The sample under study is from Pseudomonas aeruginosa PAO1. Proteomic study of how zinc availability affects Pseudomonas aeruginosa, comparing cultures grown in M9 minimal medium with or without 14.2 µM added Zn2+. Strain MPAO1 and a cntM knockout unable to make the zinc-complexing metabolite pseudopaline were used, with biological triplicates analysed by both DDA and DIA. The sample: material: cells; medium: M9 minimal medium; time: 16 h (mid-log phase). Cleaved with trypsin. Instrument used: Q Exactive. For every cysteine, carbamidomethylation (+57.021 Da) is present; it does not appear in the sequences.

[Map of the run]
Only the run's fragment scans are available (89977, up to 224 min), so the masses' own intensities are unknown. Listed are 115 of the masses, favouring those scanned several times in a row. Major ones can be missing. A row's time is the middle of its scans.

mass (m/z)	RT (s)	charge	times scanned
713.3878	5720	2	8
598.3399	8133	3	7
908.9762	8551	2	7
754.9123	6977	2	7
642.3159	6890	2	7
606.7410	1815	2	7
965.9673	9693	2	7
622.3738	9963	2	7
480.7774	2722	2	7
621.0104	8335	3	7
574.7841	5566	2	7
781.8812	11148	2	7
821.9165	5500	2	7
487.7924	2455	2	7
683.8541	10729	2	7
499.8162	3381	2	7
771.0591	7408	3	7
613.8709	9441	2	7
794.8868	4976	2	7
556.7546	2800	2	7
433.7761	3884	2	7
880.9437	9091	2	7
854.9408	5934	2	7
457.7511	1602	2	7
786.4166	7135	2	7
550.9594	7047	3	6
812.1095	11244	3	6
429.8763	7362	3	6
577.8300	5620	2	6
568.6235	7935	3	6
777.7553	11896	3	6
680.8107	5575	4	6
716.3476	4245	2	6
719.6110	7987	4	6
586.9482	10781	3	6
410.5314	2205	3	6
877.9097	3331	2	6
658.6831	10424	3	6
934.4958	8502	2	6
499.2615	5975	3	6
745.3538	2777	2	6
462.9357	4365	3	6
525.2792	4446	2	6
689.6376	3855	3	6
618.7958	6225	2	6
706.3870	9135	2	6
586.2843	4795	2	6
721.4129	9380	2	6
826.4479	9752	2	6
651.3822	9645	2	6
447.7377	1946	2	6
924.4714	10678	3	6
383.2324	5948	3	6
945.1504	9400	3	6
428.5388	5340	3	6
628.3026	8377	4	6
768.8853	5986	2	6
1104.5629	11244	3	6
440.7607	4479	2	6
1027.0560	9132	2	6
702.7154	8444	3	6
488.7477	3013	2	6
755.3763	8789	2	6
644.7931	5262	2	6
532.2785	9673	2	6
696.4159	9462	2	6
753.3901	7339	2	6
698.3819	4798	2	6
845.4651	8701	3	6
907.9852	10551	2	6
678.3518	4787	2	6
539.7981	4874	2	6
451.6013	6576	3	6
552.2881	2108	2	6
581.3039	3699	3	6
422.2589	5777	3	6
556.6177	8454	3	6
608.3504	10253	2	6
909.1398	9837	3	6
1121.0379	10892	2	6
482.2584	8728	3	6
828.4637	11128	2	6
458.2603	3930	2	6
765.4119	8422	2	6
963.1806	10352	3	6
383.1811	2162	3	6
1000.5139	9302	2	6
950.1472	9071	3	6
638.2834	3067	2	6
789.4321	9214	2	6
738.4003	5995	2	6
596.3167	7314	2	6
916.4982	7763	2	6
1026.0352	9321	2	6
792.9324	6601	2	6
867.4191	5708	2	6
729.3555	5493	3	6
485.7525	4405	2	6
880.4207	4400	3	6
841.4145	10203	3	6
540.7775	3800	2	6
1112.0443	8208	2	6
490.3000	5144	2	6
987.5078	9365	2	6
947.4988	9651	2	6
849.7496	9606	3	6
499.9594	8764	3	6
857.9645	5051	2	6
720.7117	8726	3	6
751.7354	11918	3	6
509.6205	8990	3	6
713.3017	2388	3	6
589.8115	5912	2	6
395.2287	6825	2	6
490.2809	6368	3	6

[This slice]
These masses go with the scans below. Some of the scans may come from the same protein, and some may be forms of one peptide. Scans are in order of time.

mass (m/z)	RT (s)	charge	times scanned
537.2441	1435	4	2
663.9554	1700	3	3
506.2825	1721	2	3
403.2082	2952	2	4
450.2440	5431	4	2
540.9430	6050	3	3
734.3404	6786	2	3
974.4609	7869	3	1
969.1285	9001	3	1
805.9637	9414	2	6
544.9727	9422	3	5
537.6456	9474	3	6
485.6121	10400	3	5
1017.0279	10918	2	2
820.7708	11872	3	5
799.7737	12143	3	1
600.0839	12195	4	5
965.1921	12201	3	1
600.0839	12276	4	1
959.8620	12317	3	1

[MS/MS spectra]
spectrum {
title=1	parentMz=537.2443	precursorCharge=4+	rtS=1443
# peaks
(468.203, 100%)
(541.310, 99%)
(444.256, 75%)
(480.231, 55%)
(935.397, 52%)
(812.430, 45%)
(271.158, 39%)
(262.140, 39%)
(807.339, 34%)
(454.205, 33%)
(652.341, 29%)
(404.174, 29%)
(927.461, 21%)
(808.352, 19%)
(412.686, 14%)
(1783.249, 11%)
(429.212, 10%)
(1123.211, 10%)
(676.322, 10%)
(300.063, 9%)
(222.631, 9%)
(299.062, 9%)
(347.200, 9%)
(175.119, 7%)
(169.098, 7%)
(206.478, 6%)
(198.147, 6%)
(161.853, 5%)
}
Sequence: RGEHPDDQPASDGDQPPATR, probable
Marked peaks: 169.098 int(PA), 175.119 y1, 222.631 y4++, 271.158 y5++, 347.200 y3, 404.174 b7++, 444.256 y4, 468.203 b8++, 480.231 b4, 541.310 y5, 652.341 y6-NH3, 807.339 b7, 935.397 b8

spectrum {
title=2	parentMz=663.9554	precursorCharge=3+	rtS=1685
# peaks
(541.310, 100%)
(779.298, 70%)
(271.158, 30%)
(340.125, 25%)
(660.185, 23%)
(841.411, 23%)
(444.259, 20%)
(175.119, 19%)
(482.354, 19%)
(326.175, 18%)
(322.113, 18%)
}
Against scan 1, this peptide measures about 156.10 Da lighter. Recurring here: that scan's y1, y4, y5 and y5++. Moved by the same mass: scan 1's b8 to 779.298 (b7 here).
Sequence: GEHPDDQPASDGDQPPATR, probable
Marked peaks: 175.119 y1, 271.158 y5++, 444.259 y4, 541.310 y5, 779.298 b7, 841.411 y8

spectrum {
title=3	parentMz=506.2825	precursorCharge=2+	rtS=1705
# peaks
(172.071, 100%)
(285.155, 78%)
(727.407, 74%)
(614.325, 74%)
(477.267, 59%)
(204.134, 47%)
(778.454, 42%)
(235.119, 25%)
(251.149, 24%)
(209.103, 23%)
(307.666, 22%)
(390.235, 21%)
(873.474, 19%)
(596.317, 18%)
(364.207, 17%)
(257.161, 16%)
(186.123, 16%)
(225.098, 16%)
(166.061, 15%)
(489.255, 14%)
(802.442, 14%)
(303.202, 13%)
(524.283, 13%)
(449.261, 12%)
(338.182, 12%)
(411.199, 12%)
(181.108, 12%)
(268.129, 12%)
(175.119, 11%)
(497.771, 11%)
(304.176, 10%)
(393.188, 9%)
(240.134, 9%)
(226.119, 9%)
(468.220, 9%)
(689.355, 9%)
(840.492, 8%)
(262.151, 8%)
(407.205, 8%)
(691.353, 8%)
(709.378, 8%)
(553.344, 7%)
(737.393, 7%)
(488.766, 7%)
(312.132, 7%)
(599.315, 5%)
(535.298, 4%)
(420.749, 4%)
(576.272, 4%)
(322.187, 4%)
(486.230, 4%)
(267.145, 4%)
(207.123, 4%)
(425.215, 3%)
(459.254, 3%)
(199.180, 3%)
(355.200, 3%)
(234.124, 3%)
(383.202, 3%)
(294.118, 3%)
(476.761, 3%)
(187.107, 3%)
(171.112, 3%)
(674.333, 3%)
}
Sequence: NGIIHSSVGK, confident
Marked peaks: 171.112 int(GI), 172.071 b2, 186.123 y2-H2O, 187.107 y2-NH3, 204.134 y2, 225.098 int(HS), 251.149 int(IH), 257.161 a3, 267.145 b3-H2O, 268.129 b3-NH3, 285.155 b3, 294.118 int(HSS-H2O), 303.202 y3, 307.666 y6++, 312.132 int(HSS), 338.182 int(IHS), 355.200 y7-H2O++, 364.207 y7++, 390.235 y4, 411.199 int(HSSV), 420.749 y8++, 425.215 int(IHSS), 449.261 y9++, 459.254 y5-H2O, 477.267 y5, 497.771 precursor-NH3++, 535.298 b5, 596.317 y6-H2O, 614.325 y6, 691.353 b7-H2O, 727.407 y7, 840.492 y8
Likely interfering peptide: HALLGQESR (2+, m/z 505.77): 175.119 y1, 209.103 b2, 262.151 y2, 322.187 b3, 576.272 y5, 689.355 y6, 802.442 y7, 873.474 y8

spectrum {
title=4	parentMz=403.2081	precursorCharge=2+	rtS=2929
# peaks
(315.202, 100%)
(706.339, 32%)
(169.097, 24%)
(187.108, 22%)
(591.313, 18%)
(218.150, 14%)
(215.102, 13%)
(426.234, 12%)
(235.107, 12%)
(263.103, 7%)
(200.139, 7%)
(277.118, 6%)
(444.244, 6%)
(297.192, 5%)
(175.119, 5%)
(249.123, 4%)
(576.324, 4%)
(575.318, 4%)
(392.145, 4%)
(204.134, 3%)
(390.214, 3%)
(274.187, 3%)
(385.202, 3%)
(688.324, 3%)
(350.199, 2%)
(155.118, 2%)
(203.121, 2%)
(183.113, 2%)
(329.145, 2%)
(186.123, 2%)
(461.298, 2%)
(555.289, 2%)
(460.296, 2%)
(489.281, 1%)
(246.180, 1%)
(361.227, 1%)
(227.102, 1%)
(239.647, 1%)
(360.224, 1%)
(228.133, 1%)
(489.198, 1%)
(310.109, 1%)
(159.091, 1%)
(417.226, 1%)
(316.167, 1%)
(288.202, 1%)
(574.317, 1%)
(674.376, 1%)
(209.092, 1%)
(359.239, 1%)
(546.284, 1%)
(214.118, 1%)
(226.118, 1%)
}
Sequence: VDFEPAK, confident
Marked peaks: 169.097 int(PA), 187.108 a2, 200.139 y2-H2O, 209.092 int(EP-H2O), 215.102 b2, 218.150 y2, 227.102 int(EP), 235.107 int(DF-CO), 249.123 int(FE-CO), 263.103 int(DF), 277.118 int(FE), 297.192 y3-H2O, 315.202 y3, 392.145 int(DFE), 426.234 y4-H2O, 444.244 y4, 489.198 int(DFEP), 591.313 y5, 688.324 y6-H2O, 706.339 y6

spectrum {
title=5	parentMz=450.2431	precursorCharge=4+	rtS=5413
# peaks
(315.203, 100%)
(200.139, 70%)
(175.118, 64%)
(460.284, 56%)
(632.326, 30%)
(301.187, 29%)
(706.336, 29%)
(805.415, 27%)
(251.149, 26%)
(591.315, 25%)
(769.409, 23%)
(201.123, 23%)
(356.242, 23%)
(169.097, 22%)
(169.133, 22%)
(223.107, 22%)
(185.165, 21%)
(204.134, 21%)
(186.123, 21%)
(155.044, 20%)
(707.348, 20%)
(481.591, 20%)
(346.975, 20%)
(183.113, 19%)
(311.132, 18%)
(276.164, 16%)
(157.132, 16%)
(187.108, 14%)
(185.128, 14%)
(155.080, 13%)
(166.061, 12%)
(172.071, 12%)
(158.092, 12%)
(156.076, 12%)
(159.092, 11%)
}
Against scan 4, the neutral mass is about 992.54 Da heavier. Recurring here: scan 4's y3, y5 and y6.
Sequence: NGIIHSSVGKVDFEPAK, probable
Marked peaks: 155.044 b2-NH3, 172.071 b2, 200.139 y2-H2O, 201.123 y2-NH3, 315.203 y3, 591.315 y5, 632.326 y12++, 706.336 y6, 805.415 y7

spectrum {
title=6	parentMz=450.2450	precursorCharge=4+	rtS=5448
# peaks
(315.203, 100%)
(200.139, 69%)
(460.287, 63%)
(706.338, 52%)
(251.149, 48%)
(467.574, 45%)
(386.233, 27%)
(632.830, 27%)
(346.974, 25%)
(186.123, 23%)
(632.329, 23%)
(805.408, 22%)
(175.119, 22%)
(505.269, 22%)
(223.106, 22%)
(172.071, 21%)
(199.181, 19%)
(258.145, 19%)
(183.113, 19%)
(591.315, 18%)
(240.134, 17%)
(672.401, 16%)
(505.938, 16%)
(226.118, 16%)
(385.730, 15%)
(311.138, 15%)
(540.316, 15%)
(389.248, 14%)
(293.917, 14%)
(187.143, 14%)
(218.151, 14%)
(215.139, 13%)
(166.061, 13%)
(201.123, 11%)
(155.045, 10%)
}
Same precursor as scan 5. The peaks in common include scan 5's b2, y3, y5, y6, y7 and y12++.
Sequence: NGIIHSSVGKVDFEPAK, probable
Marked peaks: 155.045 b2-NH3, 172.071 b2, 200.139 y2-H2O, 201.123 y2-NH3, 218.151 y2, 315.203 y3, 467.574 y13+++, 505.269 y14+++, 591.315 y5, 632.329 y12++, 632.830 y12++ M+1, 706.338 y6, 805.408 y7

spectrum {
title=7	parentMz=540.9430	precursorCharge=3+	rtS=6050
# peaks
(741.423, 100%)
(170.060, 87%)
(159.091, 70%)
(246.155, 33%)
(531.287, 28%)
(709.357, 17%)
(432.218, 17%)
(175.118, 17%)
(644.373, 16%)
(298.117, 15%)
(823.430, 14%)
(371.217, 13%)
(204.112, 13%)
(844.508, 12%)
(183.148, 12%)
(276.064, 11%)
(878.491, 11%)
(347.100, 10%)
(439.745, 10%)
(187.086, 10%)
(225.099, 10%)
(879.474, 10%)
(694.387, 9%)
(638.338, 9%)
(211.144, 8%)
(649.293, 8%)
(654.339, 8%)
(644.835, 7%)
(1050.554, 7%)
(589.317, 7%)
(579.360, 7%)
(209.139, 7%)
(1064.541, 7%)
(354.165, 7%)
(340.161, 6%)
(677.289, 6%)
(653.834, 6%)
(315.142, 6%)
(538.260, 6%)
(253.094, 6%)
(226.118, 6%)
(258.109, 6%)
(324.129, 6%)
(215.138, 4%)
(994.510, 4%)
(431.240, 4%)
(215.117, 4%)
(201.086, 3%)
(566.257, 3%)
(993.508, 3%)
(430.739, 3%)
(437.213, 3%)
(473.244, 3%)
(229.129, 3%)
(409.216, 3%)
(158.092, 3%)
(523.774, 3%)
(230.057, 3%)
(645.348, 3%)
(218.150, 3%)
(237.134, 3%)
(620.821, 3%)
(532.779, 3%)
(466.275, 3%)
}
Sequence: WQELADHPLVGEAR, confident
Marked peaks: 158.092 y1-NH3, 159.091 immonium W, 175.118 y1, 183.148 int(PL-CO), 201.086 int(EA), 211.144 int(PL), 225.099 int(DH-CO), 229.129 y2-NH3, 246.155 y2, 253.094 int(DH), 258.109 int(QE), 298.117 b2-NH3, 315.142 b2, 324.129 int(ADH), 371.217 y7++, 430.739 y8-H2O++, 432.218 y4, 437.213 int(LADH), 439.745 y8++, 523.774 y10-H2O++, 531.287 y5, 532.779 y10++, 589.317 y11++, 644.373 y6, 644.835 y12-H2O++, 653.834 y12++, 654.339 y12++ M+1, 709.357 y13-NH3++, 741.423 y7, 878.491 y8, 993.508 y9, 994.510 y9 M+1, 1064.541 y10

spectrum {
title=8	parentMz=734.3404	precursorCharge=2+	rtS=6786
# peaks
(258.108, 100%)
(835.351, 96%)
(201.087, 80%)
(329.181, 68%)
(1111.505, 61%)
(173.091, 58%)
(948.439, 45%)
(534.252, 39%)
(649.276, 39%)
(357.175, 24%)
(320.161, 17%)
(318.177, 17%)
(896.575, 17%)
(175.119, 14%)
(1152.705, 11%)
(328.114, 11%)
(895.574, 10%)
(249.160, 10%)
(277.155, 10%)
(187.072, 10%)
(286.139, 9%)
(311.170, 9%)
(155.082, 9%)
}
Sequence: AEGVYIWDSEGNK, confident
Marked peaks: 173.091 a2, 187.072 int(EG), 201.087 b2, 249.160 int(YI-CO), 258.108 b3, 277.155 int(YI), 286.139 int(EGV), 318.177 y3, 320.161 int(GVY), 329.181 a4, 357.175 b4, 534.252 y5, 649.276 y6, 835.351 y7, 948.439 y8, 1111.505 y9

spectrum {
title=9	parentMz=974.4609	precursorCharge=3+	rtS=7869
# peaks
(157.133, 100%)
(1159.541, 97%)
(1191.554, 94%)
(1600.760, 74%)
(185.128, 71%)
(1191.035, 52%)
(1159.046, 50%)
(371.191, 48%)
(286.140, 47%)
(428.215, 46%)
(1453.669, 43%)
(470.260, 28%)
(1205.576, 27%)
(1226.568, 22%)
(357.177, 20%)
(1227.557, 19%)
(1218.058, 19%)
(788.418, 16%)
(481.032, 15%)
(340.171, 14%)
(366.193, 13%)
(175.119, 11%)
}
Sequence: AIADVAPEGM[Oxidation]NHVFFTGSGSEANDTVLR, probable
Marked peaks: 157.133 a2, 175.119 y1, 185.128 b2, 286.140 int(ADV), 357.177 int(ADVA), 371.191 b4, 470.260 b5, 788.418 y7, 1159.046 y22-CH4SO++, 1159.541 y22-CH4SO++ M+1, 1191.035 y22++, 1205.576 y12, 1218.058 y23-NH3++, 1226.568 y23++, 1453.669 y14, 1600.760 y15

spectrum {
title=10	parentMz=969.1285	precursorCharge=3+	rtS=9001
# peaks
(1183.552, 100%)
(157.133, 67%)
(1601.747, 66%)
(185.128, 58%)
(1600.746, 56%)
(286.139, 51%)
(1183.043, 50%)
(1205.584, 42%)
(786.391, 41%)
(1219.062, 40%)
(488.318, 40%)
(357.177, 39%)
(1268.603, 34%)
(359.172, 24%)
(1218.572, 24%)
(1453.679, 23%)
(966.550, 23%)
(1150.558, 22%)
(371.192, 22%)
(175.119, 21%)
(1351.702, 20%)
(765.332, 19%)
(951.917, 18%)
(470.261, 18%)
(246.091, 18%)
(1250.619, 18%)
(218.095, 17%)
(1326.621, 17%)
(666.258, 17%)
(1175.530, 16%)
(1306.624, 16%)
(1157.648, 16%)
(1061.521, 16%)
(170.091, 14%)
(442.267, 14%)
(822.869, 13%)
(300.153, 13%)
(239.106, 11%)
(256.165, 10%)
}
Against scan 9, the neutral mass is about 16.00 Da lighter. The peaks in common include that scan's b2, b4, b5, y1, y12, y14 and y15. Shifted by that mass, divided by the ion's charge: scan 9's y22++ to 1183.043, y23++ to 1218.572.
Sequence: AIADVAPEGMNHVFFTGSGSEANDTVLR, probable
Marked peaks: 157.133 a2, 175.119 y1, 185.128 b2, 218.095 int(MN-CO), 246.091 int(MN), 256.165 b3, 286.139 int(ADV), 300.153 int(IAD), 357.177 int(ADVA), 371.192 b4, 442.267 a5, 470.261 b5, 488.318 y4, 1061.521 y10, 1183.043 y22++, 1183.552 y22++ M+1, 1205.584 y12, 1218.572 y23++, 1306.624 y13, 1453.679 y14, 1600.746 y15, 1601.747 y15 M+1

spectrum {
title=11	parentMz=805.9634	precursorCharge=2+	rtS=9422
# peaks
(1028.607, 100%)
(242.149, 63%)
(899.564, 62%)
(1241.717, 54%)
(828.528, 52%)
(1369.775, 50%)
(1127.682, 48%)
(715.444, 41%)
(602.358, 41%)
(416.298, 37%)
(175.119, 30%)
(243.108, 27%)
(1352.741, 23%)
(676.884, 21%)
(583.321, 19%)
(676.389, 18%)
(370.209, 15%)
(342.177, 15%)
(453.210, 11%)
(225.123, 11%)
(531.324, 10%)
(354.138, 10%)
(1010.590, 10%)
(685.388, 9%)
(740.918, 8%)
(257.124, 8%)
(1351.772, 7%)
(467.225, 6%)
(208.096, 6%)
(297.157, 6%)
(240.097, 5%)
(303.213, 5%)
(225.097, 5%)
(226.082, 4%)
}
Sequence: LQQNVEALLADLKR, confident
Marked peaks: 175.119 y1, 225.123 b2-NH3, 242.149 b2, 243.108 int(QN), 257.124 int(QQ), 303.213 y2, 342.177 int(QNV), 370.209 b3, 416.298 y3, 467.225 b4-NH3, 531.324 y4, 583.321 b5, 602.358 y5, 676.389 y12-H2O++, 676.884 y12-NH3++, 685.388 y12++, 715.444 y6, 828.528 y7, 899.564 y8, 1010.590 y9-H2O, 1028.607 y9, 1127.682 y10, 1241.717 y11, 1351.772 y12-H2O, 1352.741 y12-NH3, 1369.775 y12

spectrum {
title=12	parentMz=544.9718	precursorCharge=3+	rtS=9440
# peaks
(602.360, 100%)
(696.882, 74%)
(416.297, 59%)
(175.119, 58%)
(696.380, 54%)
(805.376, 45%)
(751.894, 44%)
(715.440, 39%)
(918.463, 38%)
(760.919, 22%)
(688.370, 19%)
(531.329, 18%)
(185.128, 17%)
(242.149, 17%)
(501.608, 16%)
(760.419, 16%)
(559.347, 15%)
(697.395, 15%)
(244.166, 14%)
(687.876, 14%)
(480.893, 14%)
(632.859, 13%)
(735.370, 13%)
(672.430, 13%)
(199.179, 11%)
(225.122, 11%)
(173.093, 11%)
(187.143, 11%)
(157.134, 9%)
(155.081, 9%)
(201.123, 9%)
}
Against scan 11, this peptide measures about 21.98 Da heavier. Recurring here: that scan's b2, y1, y3, y4, y5 and y6. Moved by the same mass, divided by the ion's charge: scan 11's y12++ to 696.380.
Sequence: LQQNVEALLADLKR plus a sodium ion in place of a proton (+21.982 Da), site not determined, probable
Marked peaks: 157.134 int(AL-CO), 175.119 y1, 185.128 int(AL), 225.122 b2-NH3, 242.149 b2, 416.297 y3, 531.329 y4, 602.360 y5, 687.876 y12-NH3++, 696.380 y12++, 696.882 y12++ M+1, 715.440 y6, 751.894 y13-NH3++, 760.419 y13++, 760.919 y13++ M+1, 805.376 b7, 918.463 b8

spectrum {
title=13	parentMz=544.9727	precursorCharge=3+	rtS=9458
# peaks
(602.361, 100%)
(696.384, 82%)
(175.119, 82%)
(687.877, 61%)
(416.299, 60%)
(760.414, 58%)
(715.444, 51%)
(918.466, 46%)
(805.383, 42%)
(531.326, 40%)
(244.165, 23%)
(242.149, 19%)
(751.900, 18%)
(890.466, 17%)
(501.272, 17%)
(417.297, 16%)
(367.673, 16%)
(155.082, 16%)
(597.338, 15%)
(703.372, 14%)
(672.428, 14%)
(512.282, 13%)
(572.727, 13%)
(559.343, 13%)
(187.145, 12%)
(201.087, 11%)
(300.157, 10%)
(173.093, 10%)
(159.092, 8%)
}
The same precursor as scan 12 and at about the same time. The peaks in common include scan 12's b8, y1, y3, y4, y5, y6, y12++ and y13++.
Sequence: LQQNVEALLADLKR and a sodium ion in place of a proton (+21.982 Da), position not fixed by the fragments, probable
Marked peaks: 175.119 y1, 242.149 b2, 300.157 int(LAD), 416.299 y3, 531.326 y4, 602.361 y5, 687.877 y12-NH3++, 696.384 y12++, 715.444 y6, 751.900 y13-NH3++, 760.414 y13++, 805.383 b7, 890.466 a8, 918.466 b8

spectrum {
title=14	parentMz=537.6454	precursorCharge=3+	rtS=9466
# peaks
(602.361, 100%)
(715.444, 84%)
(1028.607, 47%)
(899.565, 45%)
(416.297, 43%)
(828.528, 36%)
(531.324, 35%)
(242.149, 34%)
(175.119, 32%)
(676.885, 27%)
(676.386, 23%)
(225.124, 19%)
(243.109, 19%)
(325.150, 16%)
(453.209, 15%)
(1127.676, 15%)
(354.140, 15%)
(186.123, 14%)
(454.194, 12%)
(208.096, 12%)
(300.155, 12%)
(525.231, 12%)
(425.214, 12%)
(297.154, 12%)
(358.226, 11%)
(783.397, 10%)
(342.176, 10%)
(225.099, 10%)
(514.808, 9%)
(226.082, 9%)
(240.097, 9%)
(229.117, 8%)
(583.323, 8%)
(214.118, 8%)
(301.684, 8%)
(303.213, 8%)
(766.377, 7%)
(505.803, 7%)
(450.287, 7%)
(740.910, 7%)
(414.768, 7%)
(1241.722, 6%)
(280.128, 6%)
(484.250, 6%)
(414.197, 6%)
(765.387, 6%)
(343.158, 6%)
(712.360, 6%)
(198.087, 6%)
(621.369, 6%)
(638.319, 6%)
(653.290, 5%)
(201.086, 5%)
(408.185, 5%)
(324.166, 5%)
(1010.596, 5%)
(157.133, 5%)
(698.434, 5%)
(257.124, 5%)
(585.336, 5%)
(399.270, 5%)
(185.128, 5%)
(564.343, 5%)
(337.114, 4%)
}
Same neutral mass as scan 11, at another charge. Recurring here: that scan's y4, y5, y6, y7, y8, y9, y10 and y11.
Sequence: LQQNVEALLADLKR, confident
Marked peaks: 157.133 int(AL-CO), 175.119 y1, 185.128 int(AL), 186.123 int(NV-CO), 201.086 int(EA), 214.118 int(NV), 225.124 b2-NH3, 229.117 int(VE), 242.149 b2, 243.109 int(QN), 257.124 int(QQ), 300.155 int(VEA), 301.684 y5++, 303.213 y2, 325.150 int(NVE-H2O), 342.176 int(QNV), 343.158 int(NVE), 358.226 y6++, 399.270 y3-NH3, 414.197 int(NVEA), 414.768 y7++, 416.297 y3, 450.287 y8++, 484.250 b4, 505.803 y9-H2O++, 514.808 y9++, 531.324 y4, 564.343 y10++, 583.323 b5, 585.336 y5-NH3, 602.361 y5, 621.369 y11++, 676.386 y12-H2O++, 676.885 y12-NH3++, 712.360 b6, 715.444 y6, 740.910 y13-NH3++, 765.387 b7-H2O, 766.377 b7-NH3, 783.397 b7, 828.528 y7, 899.565 y8, 1010.596 y9-H2O, 1028.607 y9, 1127.676 y10, 1241.722 y11

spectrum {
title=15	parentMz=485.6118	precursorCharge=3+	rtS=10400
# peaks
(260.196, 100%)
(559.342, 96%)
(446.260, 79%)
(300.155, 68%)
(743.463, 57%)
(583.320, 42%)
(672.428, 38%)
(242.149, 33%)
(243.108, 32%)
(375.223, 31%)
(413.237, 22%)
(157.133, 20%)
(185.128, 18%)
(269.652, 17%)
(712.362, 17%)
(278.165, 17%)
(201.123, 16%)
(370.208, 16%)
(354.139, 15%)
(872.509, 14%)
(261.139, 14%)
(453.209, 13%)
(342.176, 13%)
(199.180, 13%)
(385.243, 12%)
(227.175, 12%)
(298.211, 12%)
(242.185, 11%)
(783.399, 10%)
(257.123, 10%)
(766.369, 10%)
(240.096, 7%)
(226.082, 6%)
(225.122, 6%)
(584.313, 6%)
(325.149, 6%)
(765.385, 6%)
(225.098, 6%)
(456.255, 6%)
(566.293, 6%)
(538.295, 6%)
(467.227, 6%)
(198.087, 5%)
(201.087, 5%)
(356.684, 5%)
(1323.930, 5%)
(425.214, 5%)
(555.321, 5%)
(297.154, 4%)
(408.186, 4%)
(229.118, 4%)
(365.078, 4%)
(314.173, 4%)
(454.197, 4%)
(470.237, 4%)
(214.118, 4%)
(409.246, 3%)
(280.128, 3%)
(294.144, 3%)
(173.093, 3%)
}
Compared with scan 11, this peptide measures about 156.10 Da lighter. Recurring here: that scan's b2, b3 and b5. Moved by the same mass: scan 11's y3 to 260.196 (y2 here), y4 to 375.223 (y3 here), y5 to 446.260 (y4 here), y6 to 559.342 (y5 here), y7 to 672.428 (y6 here).
Sequence: LQQNVEALLADLK, confident
Marked peaks: 157.133 int(AL-CO), 173.093 int(EA-CO), 185.128 int(AL), 199.180 int(LL-CO), 201.087 int(EA), 201.123 int(VE-CO), 214.118 int(NV), 225.122 b2-NH3, 227.175 int(LL), 229.118 int(VE), 242.149 b2, 242.185 y2-H2O, 243.108 int(QN), 257.123 int(QQ), 260.196 y2, 298.211 int(ALL), 300.155 int(VEA), 342.176 int(QNV), 370.208 b3, 375.223 y3, 413.237 int(VEAL), 446.260 y4, 467.227 b4-NH3, 470.237 int(QQNV), 555.321 a5, 559.342 y5, 566.293 b5-NH3, 583.320 b5, 672.428 y6, 712.362 b6, 743.463 y7, 765.385 b7-H2O, 766.369 b7-NH3, 783.399 b7, 872.509 y8

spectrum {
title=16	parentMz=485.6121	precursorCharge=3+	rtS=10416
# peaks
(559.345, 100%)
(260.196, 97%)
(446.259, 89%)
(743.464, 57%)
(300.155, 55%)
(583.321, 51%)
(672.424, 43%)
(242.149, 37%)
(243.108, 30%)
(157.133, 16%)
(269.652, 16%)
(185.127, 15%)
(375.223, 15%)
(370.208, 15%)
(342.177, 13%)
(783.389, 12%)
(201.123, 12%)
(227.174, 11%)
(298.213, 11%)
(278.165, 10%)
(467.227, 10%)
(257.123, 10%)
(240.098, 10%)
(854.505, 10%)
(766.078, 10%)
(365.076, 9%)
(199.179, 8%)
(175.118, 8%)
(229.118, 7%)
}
Same precursor as scan 15 and at about the same time. Recurring here: scan 15's b5, b7, y2, y3, y4, y5, y6 and y7.
Sequence: LQQNVEALLADLK, confident
Marked peaks: 157.133 int(AL-CO), 185.127 int(AL), 199.179 int(LL-CO), 201.123 int(VE-CO), 227.174 int(LL), 229.118 int(VE), 242.149 b2, 243.108 int(QN), 257.123 int(QQ), 260.196 y2, 298.213 int(ALL), 300.155 int(VEA), 342.177 int(QNV), 370.208 b3, 375.223 y3, 446.259 y4, 467.227 b4-NH3, 559.345 y5, 583.321 b5, 672.424 y6, 743.464 y7, 783.389 b7, 854.505 y8-H2O

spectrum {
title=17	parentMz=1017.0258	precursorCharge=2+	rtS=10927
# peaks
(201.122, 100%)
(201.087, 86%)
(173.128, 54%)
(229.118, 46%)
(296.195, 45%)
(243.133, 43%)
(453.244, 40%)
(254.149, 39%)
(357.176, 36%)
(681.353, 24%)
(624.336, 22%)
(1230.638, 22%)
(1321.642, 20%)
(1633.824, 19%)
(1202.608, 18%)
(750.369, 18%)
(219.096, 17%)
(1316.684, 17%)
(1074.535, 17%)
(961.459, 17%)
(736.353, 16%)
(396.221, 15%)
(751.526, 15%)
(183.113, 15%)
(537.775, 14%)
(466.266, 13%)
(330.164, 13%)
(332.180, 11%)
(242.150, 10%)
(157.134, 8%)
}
Sequence: VTLSTTM[Oxidation]GPGLQIDLASLEA, probable
Marked peaks: 173.128 a2, 183.113 b2-H2O, 201.087 y2-H2O, 201.122 b2, 219.096 y2, 229.118 int(ID), 242.150 int(LQ), 243.133 int(LE), 296.195 b3-H2O, 330.164 int(SLE), 332.180 y3, 357.176 int(QID), 396.221 int(PGLQ), 624.336 int(PGLQID), 750.369 b7, 961.459 b10, 1074.535 b11, 1202.608 b12

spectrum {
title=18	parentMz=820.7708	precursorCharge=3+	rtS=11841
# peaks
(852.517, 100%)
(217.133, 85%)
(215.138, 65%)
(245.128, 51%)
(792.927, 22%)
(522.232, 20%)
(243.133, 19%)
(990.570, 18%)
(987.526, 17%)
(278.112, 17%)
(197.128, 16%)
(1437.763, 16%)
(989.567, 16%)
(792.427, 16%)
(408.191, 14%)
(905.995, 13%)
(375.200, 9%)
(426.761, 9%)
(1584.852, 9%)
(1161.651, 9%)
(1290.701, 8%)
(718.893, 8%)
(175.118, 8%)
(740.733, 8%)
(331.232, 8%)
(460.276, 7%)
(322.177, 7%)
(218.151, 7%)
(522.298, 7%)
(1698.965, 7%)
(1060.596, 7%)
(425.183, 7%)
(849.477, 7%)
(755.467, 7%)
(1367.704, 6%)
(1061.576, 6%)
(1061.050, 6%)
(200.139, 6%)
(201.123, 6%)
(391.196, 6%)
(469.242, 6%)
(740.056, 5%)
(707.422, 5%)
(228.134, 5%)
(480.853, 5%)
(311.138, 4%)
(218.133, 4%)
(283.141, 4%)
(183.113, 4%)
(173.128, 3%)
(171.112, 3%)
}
Sequence: ELPFYNLFFQTAHPPVVELAK, confident
Marked peaks: 197.128 int(PV), 200.139 y2-H2O, 201.123 y2-NH3, 215.138 a2, 217.133 int(PF-CO), 218.151 y2, 228.134 int(NL), 243.133 b2, 245.128 int(PF), 278.112 int(YN), 283.141 int(FY-CO), 311.138 int(FY), 322.177 b3-H2O, 331.232 y3, 375.200 int(NLF), 391.196 int(YNL), 408.191 int(PFY), 425.183 int(FYN), 426.761 y8++, 460.276 y4, 469.242 b4-H2O, 522.232 int(PFYN), 522.298 y10-NH3++, 718.893 y13++, 740.056 y19+++, 755.467 y7, 792.427 y14++, 792.927 y14++ M+1, 852.517 y8, 905.995 y16++, 987.526 y17++, 989.567 y9, 990.570 y9 M+1, 1060.596 y10, 1061.050 y18++, 1161.651 y11

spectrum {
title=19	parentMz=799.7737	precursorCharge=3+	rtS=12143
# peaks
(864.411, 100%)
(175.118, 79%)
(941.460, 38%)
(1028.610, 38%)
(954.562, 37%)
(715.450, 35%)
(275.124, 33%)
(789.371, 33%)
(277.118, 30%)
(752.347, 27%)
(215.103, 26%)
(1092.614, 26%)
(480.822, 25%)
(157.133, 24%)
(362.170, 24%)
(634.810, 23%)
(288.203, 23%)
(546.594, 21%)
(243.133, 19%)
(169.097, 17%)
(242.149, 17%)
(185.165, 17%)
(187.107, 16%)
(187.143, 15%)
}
Compared with scan 14, the neutral mass is about 786.38 Da heavier. The peaks in common include scan 14's y1, y6 and y9.
Sequence: VDFEPAKLQQNVEALLADLKR, probable
Marked peaks: 175.118 y1, 187.107 a2, 215.103 b2, 362.170 b3, 715.450 y6, 1028.610 y9

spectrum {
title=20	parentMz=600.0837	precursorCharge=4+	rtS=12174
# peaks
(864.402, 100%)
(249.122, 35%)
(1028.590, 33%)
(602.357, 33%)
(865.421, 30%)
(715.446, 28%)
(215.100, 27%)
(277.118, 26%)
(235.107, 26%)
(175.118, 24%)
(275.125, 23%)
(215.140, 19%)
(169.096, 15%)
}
Same neutral mass as scan 19, in a different charge state. Recurring here: that scan's b2, y1, y6 and y9.
Sequence: VDFEPAKLQQNVEALLADLKR, probable
Marked peaks: 175.118 y1, 215.100 b2, 602.357 y5, 715.446 y6, 1028.590 y9

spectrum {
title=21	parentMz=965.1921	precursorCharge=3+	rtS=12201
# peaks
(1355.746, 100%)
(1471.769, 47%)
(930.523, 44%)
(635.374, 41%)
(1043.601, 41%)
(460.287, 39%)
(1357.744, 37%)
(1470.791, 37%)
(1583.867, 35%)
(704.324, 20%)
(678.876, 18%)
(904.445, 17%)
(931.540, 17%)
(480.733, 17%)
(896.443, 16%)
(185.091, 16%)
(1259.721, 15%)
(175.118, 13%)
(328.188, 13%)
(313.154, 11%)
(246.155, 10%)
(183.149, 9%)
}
Sequence: AVGDTM[Oxidation]IISPPLVIDPSQIDELITLAR, probable
Marked peaks: 175.118 y1, 185.091 int(SP), 246.155 y2, 328.188 int(VID), 460.287 y4, 635.374 int(PPLVID), 704.324 b7, 904.445 b9, 930.523 y8, 1043.601 y9, 1355.746 y12, 1470.791 y13, 1583.867 y14

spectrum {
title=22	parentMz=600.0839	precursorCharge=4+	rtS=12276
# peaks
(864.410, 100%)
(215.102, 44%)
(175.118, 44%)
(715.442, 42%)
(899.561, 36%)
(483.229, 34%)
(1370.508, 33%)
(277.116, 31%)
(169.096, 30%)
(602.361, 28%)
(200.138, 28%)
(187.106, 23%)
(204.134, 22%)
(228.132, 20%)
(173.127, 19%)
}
The same precursor as scan 20, but 2 min later. Shared peaks include scan 20's b2, y1, y5 and y6.
Sequence: VDFEPAKLQQNVEALLADLKR, probable
Marked peaks: 169.096 int(PA), 175.118 y1, 187.106 a2, 200.138 y3-NH3++, 215.102 b2, 277.116 int(FE), 602.361 y5, 715.442 y6, 899.561 y8

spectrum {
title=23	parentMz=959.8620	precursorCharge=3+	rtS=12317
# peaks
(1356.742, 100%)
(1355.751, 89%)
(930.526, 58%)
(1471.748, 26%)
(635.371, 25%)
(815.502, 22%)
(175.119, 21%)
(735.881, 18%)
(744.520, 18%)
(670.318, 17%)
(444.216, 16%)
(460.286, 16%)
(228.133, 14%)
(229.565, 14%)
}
Compared with scan 21, this peptide measures about 15.99 Da lighter. Recurring here: that scan's y1, y4, y8 and y12.
Sequence: AVGDTMIISPPLVIDPSQIDELITLAR, probable
Marked peaks: 175.119 y1, 228.133 b3, 444.216 b5, 460.286 y4, 670.318 b7-H2O, 735.881 y13++, 815.502 y7, 930.526 y8, 1355.751 y12

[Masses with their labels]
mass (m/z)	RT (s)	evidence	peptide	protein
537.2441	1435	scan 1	RGEHPDDQPASDGDQPPATR	tatC
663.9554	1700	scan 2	GEHPDDQPASDGDQPPATR	tatC
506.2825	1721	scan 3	NGIIHSSVGK	rplA
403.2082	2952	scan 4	VDFEPAK	rplA
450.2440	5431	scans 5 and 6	NGIIHSSVGKVDFEPAK	rplA
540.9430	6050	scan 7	WQELADHPLVGEAR	spuC
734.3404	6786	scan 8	AEGVYIWDSEGNK	spuC
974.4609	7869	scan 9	AIADVAPEGM[Oxidation]NHVFFTGSGSEANDTVLR	spuC
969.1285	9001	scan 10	AIADVAPEGMNHVFFTGSGSEANDTVLR	spuC
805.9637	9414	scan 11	LQQNVEALLADLKR	rplA
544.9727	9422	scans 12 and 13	LQQNVEALLADLKR + a sodium ion in place of a proton (+21.982 Da) (site open)	rplA
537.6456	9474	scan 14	LQQNVEALLADLKR	rplA
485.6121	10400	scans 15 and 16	LQQNVEALLADLK	rplA
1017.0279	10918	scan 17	VTLSTTM[Oxidation]GPGLQIDLASLEA	rplA
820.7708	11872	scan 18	ELPFYNLFFQTAHPPVVELAK	spuC
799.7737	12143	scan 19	VDFEPAKLQQNVEALLADLKR	rplA
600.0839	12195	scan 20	VDFEPAKLQQNVEALLADLKR	rplA
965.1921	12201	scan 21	AVGDTM[Oxidation]IISPPLVIDPSQIDELITLAR	spuC
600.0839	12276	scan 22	VDFEPAKLQQNVEALLADLKR	rplA
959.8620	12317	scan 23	AVGDTMIISPPLVIDPSQIDELITLAR	spuC

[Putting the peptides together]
- Scans 1 and 2: 2 peptides of Sec-independent protein translocase protein TatC (tatC, Q9HUB3). These scans cover residues 247-266 of its 267 residues.
- Scans 3, 4, 5, 6, 11, 12, 13, 14, 15, 16, 17, 19, 20 and 22: 7 peptides of Large ribosomal subunit protein uL1 (rplA, Q9HWC6). These scans cover residues 168-198 and 212-231 of its 231 residues.
- Scans 7, 8, 9, 10, 18, 21 and 23: 5 peptides of Putrescine--pyruvate aminotransferase (spuC, Q9I6J2). These scans cover residues 42-54, 84-132, 363-376 and 418-444 of its 456 residues.